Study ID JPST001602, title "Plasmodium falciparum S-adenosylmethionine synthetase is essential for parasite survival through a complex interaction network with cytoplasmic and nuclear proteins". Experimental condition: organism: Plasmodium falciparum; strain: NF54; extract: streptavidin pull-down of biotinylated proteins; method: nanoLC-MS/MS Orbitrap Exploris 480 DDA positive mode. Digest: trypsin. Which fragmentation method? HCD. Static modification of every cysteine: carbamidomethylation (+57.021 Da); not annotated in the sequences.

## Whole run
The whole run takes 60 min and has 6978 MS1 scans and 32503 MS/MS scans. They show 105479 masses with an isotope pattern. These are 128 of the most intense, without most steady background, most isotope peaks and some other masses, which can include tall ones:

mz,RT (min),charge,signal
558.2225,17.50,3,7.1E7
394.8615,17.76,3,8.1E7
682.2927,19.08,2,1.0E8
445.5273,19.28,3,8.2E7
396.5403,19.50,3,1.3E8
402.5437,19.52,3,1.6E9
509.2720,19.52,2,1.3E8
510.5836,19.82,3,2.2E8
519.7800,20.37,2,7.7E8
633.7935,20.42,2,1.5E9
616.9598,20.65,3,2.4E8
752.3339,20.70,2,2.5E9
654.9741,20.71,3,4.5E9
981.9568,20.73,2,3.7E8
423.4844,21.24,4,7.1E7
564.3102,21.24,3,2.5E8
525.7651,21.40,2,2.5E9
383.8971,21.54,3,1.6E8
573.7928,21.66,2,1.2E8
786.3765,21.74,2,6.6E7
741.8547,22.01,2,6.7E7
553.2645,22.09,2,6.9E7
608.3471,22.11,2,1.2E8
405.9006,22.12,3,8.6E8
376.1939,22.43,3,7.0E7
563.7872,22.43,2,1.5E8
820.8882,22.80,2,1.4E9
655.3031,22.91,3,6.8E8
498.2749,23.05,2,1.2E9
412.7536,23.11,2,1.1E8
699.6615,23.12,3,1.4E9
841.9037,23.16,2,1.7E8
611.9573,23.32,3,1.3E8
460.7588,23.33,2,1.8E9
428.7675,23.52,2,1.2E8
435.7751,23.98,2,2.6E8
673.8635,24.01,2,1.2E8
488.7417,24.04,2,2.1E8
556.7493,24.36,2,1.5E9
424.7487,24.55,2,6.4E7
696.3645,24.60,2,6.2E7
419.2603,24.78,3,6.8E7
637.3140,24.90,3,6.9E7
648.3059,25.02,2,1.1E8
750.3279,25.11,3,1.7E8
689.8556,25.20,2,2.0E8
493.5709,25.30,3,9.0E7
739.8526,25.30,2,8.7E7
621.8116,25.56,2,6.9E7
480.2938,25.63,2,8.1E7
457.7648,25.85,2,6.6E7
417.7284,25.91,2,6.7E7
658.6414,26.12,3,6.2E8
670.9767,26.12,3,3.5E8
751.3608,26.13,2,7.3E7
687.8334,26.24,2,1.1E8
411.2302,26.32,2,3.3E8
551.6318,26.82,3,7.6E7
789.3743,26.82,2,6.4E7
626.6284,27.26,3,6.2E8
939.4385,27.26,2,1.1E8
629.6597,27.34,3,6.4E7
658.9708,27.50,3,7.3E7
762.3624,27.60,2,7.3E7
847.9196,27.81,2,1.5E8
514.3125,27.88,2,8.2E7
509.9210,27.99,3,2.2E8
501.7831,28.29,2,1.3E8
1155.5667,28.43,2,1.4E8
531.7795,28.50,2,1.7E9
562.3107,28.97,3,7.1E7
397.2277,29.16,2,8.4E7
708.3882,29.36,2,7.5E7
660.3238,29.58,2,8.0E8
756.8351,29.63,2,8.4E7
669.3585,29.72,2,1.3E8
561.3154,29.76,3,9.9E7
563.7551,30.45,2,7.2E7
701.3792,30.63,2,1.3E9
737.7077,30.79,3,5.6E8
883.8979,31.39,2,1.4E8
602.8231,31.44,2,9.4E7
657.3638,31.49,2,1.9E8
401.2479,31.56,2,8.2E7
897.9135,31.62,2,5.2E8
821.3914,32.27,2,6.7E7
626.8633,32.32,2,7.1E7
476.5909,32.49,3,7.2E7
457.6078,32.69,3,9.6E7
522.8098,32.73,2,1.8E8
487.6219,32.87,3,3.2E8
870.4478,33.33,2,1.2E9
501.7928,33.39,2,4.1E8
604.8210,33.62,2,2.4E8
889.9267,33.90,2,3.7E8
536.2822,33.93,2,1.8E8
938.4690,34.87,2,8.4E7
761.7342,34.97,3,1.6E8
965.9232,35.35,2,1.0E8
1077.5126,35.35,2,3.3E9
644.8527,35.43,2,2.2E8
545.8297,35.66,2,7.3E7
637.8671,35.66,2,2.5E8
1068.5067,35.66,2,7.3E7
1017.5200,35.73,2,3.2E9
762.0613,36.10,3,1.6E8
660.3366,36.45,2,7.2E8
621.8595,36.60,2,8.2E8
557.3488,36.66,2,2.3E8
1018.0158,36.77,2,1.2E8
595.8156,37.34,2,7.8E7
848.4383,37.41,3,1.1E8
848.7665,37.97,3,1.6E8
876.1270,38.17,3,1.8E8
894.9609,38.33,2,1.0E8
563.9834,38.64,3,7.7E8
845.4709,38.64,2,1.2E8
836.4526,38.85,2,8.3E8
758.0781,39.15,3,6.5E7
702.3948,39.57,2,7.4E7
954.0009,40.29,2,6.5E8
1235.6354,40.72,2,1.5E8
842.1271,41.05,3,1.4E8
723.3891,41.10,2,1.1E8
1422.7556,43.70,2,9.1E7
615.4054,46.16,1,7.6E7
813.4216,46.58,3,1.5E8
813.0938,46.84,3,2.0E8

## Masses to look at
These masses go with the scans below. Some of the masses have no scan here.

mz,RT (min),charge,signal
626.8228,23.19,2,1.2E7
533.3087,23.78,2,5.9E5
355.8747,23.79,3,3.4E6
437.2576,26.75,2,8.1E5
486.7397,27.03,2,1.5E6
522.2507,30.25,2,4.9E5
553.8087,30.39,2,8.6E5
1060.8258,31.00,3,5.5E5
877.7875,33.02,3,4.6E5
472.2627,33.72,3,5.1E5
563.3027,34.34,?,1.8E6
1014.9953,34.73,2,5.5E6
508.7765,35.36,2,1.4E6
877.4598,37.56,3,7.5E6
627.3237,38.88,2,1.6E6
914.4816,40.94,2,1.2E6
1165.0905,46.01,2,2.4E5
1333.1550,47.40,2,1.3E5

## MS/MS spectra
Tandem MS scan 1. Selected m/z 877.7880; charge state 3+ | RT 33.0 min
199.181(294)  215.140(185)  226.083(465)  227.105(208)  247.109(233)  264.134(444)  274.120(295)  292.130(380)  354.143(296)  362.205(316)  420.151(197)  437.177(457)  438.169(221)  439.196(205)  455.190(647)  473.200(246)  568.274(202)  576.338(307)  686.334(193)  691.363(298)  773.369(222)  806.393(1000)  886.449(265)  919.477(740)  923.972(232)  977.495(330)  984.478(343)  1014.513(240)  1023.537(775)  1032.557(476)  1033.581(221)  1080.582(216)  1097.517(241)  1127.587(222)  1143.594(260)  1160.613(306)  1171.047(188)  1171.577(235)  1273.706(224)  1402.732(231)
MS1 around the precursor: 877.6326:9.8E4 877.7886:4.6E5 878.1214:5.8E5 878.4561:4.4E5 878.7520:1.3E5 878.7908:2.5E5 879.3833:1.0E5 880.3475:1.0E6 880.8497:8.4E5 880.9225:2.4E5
Best hit: ENQTISLADEKEIQILN[Deamidated]DLTSQK
Confidence in the match: 0.99
Next best: none in contention
Peak assignments: 215.140 is int(TI) | 226.083 is b2-H2O | 354.143 is b3-H2O | 362.205 is y3 | 455.190 is b4-H2O | 473.200 is b4 | 568.274 is b5-H2O | 576.338 is y5 | 691.363 is y6 | 806.393 is y7 | 919.477 is y8 | 1023.537 is y18++ | 1032.557 is y9 | 1143.594 is y10-NH3 | 1160.613 is y10 | 1273.706 is y11 | 1402.732 is y12

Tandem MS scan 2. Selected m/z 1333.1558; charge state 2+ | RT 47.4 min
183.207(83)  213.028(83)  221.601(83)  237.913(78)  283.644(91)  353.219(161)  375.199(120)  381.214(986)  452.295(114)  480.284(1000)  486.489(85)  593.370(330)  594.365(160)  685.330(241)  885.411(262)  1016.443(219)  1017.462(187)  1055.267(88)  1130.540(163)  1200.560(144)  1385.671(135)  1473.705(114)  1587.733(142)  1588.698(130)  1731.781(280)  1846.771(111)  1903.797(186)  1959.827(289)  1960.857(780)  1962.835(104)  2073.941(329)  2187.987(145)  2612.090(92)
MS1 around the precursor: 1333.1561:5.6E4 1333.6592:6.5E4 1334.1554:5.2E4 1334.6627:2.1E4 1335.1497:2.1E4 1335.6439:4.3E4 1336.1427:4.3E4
Best hit: LN[Ammonia-loss]GLVIIGGDGSNSNAALMAEYFAER
Confidence in the match: 0.35
Next best: none in contention
Peak assignments: 353.219 is a4 | 375.199 is y3 | 381.214 is b4 | 480.284 is b5 | 593.370 is b6 | 685.330 is y5 | 885.411 is y7 | 1016.443 is y8 | 1200.560 is y10 | 1385.671 is y12 | 1959.827 is y19

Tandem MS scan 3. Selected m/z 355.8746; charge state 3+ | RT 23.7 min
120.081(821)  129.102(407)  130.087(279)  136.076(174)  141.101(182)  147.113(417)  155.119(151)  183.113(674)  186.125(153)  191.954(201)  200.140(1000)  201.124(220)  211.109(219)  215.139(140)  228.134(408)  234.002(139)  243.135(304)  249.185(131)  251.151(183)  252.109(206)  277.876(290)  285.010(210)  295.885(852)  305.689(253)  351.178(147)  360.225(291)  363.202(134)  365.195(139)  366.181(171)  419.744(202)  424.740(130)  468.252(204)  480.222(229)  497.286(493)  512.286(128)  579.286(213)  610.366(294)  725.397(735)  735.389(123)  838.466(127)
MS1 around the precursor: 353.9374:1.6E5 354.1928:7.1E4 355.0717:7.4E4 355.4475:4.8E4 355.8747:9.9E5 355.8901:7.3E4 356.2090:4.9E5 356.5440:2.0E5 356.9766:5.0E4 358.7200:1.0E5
Best hit: LNLDIHNVK
Confidence in the match: 0.99
Next best: none in contention
Peak assignments: 129.102 is y1-H2O | 130.087 is y1-NH3 | 147.113 is y1 | 200.140 is a2 | 211.109 is b2-NH3 | 228.134 is b2 | 251.151 is int(IH) | 252.109 is int(HN) | 305.689 is y5++ | 351.178 is int(HNV) | 360.225 is y3 | 363.202 is y6++ | 365.195 is int(IHN) | 366.181 is int(DIH) | 419.744 is y7++ | 468.252 is y8-NH3++ | 480.222 is int(DIHN) | 497.286 is y4 | 610.366 is y5 | 725.397 is y6 | 838.466 is y7

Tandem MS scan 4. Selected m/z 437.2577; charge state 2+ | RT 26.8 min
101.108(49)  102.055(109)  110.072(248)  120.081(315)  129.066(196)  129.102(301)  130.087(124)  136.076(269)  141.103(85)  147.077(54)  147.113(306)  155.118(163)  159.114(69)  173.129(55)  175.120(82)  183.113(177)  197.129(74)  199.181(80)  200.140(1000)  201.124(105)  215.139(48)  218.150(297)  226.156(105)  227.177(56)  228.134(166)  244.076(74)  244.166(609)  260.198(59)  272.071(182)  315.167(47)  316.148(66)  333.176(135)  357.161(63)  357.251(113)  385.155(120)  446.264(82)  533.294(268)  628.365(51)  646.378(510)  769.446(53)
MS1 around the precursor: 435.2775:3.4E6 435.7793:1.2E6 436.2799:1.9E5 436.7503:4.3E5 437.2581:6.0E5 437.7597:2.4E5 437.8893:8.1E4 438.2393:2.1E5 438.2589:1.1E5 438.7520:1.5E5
Best hit: NILSLDAK
Confidence in the match: 0.99
Next best: none in contention
Peak assignments: 101.108 is imm. K | 129.102 is y1-H2O | 130.087 is y1-NH3 | 147.113 is y1 | 199.181 is int(IL-CO) | 200.140 is a2 | 201.124 is y2-NH3 | 218.150 is y2 | 227.177 is int(IL) | 228.134 is b2 | 315.167 is y3-H2O | 316.148 is y3-NH3 | 333.176 is y3 | 446.264 is y4 | 533.294 is y5 | 628.365 is y6-H2O | 646.378 is y6

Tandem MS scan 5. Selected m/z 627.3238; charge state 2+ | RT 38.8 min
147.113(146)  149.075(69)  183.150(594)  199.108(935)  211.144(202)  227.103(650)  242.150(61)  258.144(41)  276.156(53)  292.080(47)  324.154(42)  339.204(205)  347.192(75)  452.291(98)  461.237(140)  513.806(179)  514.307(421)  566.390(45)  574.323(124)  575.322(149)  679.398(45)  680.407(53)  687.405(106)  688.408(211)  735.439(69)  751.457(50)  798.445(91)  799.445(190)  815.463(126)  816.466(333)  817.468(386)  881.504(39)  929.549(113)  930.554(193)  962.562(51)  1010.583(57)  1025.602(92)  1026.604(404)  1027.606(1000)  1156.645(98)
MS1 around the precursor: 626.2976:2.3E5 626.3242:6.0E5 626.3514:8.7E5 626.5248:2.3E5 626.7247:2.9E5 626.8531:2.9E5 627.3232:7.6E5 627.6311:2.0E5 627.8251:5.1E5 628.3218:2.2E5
Best hit: MCNIFNTLLK
Confidence in the match: 0.90
Next best: none in contention
Peak assignments: 147.113 is y1 | 292.080 is b2 | 735.439 is y6 | 962.562 is y8

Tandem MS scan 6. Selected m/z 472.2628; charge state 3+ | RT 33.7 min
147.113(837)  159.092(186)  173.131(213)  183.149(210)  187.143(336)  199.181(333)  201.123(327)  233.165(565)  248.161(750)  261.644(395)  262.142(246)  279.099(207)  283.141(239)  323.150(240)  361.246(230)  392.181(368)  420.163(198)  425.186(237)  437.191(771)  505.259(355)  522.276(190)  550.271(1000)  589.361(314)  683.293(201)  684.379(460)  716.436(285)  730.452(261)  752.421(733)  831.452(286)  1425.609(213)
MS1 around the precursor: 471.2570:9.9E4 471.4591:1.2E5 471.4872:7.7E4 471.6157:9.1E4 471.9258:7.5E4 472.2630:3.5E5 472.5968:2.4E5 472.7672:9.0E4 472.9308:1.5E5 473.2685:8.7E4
Best hit: NAHNILYDIITK
Confidence in the match: 0.99
Next best: none in contention
Peak assignments: 147.113 is y1 | 248.161 is y2 | 279.099 is int(YD) | 323.150 is b3 | 361.246 is y3 | 392.181 is int(LYD) | 420.163 is b4-NH3 | 437.191 is b4 | 522.276 is a5 | 550.271 is b5 | 589.361 is y5 | 752.421 is y6

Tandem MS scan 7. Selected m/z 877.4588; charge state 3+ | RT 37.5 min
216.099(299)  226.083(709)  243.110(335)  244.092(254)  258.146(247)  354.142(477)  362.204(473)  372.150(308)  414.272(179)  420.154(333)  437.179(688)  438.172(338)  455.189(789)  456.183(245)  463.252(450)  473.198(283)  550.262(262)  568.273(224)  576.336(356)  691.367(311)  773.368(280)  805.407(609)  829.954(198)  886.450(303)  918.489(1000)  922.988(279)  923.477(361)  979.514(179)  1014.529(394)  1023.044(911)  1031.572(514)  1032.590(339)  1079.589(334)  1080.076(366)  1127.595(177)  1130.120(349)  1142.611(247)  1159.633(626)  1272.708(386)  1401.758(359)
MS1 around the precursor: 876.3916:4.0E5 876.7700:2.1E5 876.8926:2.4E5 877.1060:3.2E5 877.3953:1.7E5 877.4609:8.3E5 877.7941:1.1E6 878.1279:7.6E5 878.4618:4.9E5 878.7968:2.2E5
Against scan 1, this peptide measures about 0.99 Da lighter. Recurring here: scan 1's b4, y3, y5 and y6. Moved by the same mass: scan 1's y7 to 805.407, y8 to 918.489, y9 to 1031.572, y10 to 1159.633, y11 to 1272.708.
Best hit: ENQTISLADEKEIQILNDLTSQK
Confidence in the match: 0.99
Next best: none in contention
Peak assignments: 216.099 is a2 | 226.083 is b2-H2O | 243.110 is int(NQ) | 244.092 is b2 | 258.146 is y2-NH3 | 354.142 is b3-H2O | 362.204 is y3 | 372.150 is b3 | 455.189 is b4-H2O | 463.252 is y4 | 473.198 is b4 | 568.273 is b5-H2O | 576.336 is y5 | 691.367 is y6 | 805.407 is y7 | 829.954 is y14++ | 918.489 is y8 | 922.988 is y16++ | 979.514 is y17++ | 1023.044 is y18++ | 1031.572 is y9 | 1079.589 is y19++ | 1130.120 is y20++ | 1142.611 is y10-NH3 | 1159.633 is y10 | 1272.708 is y11 | 1401.758 is y12

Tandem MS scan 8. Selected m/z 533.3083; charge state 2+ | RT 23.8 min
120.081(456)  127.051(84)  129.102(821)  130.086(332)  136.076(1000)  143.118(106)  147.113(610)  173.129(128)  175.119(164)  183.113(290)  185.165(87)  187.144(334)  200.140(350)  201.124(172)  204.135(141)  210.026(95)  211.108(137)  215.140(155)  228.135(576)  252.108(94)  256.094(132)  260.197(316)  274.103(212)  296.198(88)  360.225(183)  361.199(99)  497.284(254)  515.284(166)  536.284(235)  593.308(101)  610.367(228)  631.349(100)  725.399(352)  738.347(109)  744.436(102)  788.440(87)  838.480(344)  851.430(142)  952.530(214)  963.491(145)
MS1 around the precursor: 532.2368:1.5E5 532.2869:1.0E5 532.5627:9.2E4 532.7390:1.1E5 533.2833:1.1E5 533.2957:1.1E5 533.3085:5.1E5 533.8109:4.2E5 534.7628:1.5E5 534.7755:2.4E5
The same neutral mass as scan 3, in a different charge state and at about the same time. Recurring here: scan 3's b2, y1, y3, y4, y5, y6 and y7.
Best hit: LNLDIHNVK
Confidence in the match: 0.99
Next best: none in contention
Peak assignments: 129.102 is y1-H2O | 130.086 is y1-NH3 | 147.113 is y1 | 200.140 is a2 | 211.108 is b2-NH3 | 228.135 is b2 | 360.225 is y3 | 497.284 is y4 | 610.367 is y5 | 725.399 is y6 | 838.480 is y7 | 952.530 is y8

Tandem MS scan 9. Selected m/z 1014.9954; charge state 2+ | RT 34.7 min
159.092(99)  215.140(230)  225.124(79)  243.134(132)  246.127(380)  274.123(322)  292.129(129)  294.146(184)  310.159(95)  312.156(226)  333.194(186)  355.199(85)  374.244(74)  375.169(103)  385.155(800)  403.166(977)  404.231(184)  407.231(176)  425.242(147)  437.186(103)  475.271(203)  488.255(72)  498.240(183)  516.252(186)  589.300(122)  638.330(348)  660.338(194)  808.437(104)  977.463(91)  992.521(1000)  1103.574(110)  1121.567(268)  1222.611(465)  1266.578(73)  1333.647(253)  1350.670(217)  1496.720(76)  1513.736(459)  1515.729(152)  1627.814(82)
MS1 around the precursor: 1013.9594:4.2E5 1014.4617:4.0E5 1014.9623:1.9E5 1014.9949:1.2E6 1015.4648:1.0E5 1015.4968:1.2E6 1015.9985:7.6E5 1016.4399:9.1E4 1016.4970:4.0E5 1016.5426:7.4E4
Best hit: EICIYQTEPSGIYAAWK
Confidence in the match: 0.99
Next best: none in contention
Peak assignments: 159.092 is imm. W | 215.140 is a2 | 225.124 is b2-H2O | 243.134 is b2 | 246.127 is int(IC-CO) | 274.123 is int(IC) | 292.129 is int(YQ) | 333.194 is y2 | 355.199 is int(PSGI) | 375.169 is a3 | 385.155 is b3-H2O | 403.166 is b3 | 404.231 is y3 | 437.186 is int(CIY) | 475.271 is y4 | 488.255 is y9-NH3++ | 498.240 is b4-H2O | 516.252 is b4 | 589.300 is int(PSGIYA) | 638.330 is y5 | 808.437 is y7 | 992.521 is y9 | 1121.567 is y10 | 1222.611 is y11 | 1333.647 is y12-NH3 | 1350.670 is y12 | 1496.720 is y13-NH3 | 1513.736 is y13

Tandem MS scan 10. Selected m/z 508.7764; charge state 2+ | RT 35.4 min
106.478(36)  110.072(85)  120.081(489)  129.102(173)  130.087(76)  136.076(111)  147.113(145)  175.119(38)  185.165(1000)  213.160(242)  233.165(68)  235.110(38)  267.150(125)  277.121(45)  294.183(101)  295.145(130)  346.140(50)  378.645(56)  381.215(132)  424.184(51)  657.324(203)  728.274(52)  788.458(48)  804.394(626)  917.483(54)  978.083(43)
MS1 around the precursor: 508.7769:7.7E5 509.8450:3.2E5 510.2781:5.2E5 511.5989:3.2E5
Best hit: VIFFESFK
Confidence in the match: 0.99
Next best: none in contention
Peak assignments: 120.081 is imm. F | 129.102 is y1-H2O | 130.087 is y1-NH3 | 147.113 is y1 | 185.165 is a2 | 213.160 is b2 | 235.110 is int(SF) | 267.150 is int(FF-CO) | 277.121 is int(FE) | 294.183 is y2 | 295.145 is int(FF) | 381.215 is y3 | 657.324 is y5 | 804.394 is y6 | 917.483 is y7

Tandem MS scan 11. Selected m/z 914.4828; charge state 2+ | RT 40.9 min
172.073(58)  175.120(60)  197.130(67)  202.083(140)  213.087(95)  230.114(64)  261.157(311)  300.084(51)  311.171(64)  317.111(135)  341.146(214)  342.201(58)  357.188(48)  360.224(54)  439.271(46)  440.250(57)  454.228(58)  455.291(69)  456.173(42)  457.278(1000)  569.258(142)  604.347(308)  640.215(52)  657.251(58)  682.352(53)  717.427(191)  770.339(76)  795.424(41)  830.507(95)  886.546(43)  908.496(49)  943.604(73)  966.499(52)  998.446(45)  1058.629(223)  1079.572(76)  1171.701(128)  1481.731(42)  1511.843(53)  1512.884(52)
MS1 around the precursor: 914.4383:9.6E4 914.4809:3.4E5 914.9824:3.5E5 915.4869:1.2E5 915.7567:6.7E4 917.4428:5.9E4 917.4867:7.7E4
Best hit: SNDPDQIDLILFPVNK
Confidence in the match: 0.99
Next best: none in contention
Peak assignments: 197.130 is int(PV) | 202.083 is b2 | 213.087 is int(DP) | 261.157 is y2 | 300.084 is b3-NH3 | 311.171 is int(PVN) | 317.111 is b3 | 341.146 is int(PDQ) | 342.201 is int(IDL) | 360.224 is y3 | 439.271 is y4-H2O | 440.250 is y4-NH3 | 454.228 is int(PDQI) | 455.291 is int(IDLI) | 456.173 is int(DPDQ) | 457.278 is y4 | 569.258 is int(PDQID) | 604.347 is y5 | 640.215 is b6-NH3 | 657.251 is b6 | 717.427 is y6 | 770.339 is b7 | 830.507 is y7 | 943.604 is y8 | 998.446 is b9 | 1058.629 is y9 | 1171.701 is y10 | 1511.843 is y13

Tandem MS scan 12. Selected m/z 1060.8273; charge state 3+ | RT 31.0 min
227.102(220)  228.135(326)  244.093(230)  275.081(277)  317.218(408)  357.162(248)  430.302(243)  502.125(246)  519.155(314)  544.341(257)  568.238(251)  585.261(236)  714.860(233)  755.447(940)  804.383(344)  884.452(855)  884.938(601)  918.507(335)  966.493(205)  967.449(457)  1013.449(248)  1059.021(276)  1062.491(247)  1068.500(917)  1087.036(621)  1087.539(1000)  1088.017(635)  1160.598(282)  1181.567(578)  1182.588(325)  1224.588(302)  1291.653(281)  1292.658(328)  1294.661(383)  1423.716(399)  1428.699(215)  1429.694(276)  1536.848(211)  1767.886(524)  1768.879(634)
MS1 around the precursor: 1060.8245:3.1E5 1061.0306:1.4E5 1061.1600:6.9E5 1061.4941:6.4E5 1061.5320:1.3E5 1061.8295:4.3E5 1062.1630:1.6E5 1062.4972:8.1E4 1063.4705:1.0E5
Best hit: ITCNEDFQGGGAYPEIHMNQYPNNIGLK
Confidence in the match: 0.90
Next best: none in contention
Peak assignments: 317.218 is y3 | 357.162 is b3-H2O | 430.302 is y4 | 519.155 is int(CNED) | 544.341 is y5 | 714.860 is y12++ | 755.447 is y7 | 884.452 is y15++ | 918.507 is y8 | 1087.036 is y20++ | 1087.539 is y20++ 13C | 1160.598 is y10 | 1224.588 is y22++ | 1291.653 is y11 | 1292.658 is y11 13C | 1428.699 is y12 | 1429.694 is y12 13C | 1767.886 is y15 | 1768.879 is y15 13C

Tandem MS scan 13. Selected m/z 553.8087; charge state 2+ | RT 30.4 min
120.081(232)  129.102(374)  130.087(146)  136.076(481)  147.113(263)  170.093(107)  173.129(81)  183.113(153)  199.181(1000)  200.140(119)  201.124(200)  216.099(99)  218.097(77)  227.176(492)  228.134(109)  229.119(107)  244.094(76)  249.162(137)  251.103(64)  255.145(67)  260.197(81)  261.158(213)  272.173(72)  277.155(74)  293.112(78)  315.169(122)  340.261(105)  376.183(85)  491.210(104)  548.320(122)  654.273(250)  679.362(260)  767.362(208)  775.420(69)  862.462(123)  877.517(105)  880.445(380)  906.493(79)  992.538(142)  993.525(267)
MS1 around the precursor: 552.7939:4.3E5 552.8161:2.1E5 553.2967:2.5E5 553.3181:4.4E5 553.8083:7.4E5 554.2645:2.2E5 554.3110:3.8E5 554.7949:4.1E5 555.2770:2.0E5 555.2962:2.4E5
Best hit: LILLYDDNK
Confidence in the match: 0.99
Next best: none in contention
Peak assignments: 129.102 is y1-H2O | 130.087 is y1-NH3 | 136.076 is imm. Y | 147.113 is y1 | 199.181 is a2 | 227.176 is b2 | 249.162 is int(LY-CO) | 261.158 is y2 | 277.155 is int(LY) | 340.261 is b3 | 376.183 is y3 | 491.210 is y4 | 654.273 is y5 | 767.362 is y6 | 880.445 is y7 | 993.525 is y8

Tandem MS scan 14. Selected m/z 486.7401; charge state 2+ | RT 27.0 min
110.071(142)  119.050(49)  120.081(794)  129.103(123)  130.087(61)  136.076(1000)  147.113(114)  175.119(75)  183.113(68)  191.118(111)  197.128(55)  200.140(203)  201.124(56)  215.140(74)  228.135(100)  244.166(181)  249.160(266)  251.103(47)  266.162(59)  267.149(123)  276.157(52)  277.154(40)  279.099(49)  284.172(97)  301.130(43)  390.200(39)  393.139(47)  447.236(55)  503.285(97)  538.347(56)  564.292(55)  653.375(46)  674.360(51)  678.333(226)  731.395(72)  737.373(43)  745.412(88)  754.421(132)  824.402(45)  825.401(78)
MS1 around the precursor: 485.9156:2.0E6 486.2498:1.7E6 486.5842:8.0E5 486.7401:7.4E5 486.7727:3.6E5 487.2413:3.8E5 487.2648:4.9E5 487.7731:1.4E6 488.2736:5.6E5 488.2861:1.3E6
Best hit: FFNFQNR
Confidence in the match: 0.99
Next best: none in contention
Peak assignments: 120.081 is imm. F | 175.119 is y1 | 267.149 is a2 | 564.292 is y4 | 678.333 is y5 | 825.401 is y6

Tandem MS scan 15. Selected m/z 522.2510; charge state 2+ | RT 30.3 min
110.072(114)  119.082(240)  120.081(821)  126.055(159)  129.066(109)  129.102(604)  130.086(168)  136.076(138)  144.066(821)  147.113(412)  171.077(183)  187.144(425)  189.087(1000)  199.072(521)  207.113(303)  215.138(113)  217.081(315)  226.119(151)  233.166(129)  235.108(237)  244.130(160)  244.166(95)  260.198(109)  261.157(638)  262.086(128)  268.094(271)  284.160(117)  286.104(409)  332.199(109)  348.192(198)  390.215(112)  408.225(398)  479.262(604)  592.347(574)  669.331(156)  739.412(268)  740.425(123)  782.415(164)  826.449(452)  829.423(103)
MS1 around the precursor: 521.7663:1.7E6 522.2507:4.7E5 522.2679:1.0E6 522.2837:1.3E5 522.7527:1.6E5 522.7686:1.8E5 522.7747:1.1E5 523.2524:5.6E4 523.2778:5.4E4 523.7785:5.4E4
Best hit: TCIYDMLK
Confidence in the match: 0.90
Next best: none in contention
Peak assignments: 129.102 is y1-H2O | 130.086 is y1-NH3 | 136.076 is imm. Y | 147.113 is y1 | 260.198 is y2 | 262.086 is b2 | 669.331 is y5 | 782.415 is y6

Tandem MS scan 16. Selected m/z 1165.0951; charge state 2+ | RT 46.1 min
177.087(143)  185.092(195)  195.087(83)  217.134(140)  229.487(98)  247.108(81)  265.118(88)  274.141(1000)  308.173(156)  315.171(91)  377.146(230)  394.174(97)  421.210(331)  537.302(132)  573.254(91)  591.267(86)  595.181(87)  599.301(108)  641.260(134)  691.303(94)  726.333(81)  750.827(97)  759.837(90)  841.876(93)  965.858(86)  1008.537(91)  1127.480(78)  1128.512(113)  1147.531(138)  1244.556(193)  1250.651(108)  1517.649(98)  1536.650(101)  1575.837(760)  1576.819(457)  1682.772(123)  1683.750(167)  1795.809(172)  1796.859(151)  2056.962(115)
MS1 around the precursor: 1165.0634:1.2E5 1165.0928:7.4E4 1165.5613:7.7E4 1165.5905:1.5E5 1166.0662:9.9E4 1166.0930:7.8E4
Best hit: YTFNDLPDLLEQETINYIK
Confidence in the match: 0.90
Next best: none in contention
Peak assignments: 247.108 is b2-H2O | 265.118 is b2 | 377.146 is int(FND) | 394.174 is b3-H2O | 537.302 is y4 | 641.260 is b5 | 1008.537 is y8 | 1250.651 is y10 | 1575.837 is y13

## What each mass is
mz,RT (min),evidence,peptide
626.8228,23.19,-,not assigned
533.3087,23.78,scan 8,LNLDIHNVK
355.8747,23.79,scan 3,LNLDIHNVK
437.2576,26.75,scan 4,NILSLDAK
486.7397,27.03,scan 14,FFNFQNR
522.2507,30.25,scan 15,TCIYDMLK
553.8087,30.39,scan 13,LILLYDDNK
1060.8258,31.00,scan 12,ITCNEDFQGGGAYPEIHMNQYPNNIGLK
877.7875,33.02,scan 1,ENQTISLADEKEIQILN[Deamidated]DLTSQK
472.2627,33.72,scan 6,NAHNILYDIITK
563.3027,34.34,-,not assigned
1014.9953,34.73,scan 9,EICIYQTEPSGIYAAWK
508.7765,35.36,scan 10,VIFFESFK
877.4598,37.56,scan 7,ENQTISLADEKEIQILNDLTSQK
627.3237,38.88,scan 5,MCNIFNTLLK
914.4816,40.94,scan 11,SNDPDQIDLILFPVNK
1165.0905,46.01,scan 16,YTFNDLPDLLEQETINYIK
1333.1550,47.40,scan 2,LN[Ammonia-loss]GLVIIGGDGSNSNAALMAEYFAER (only a guess)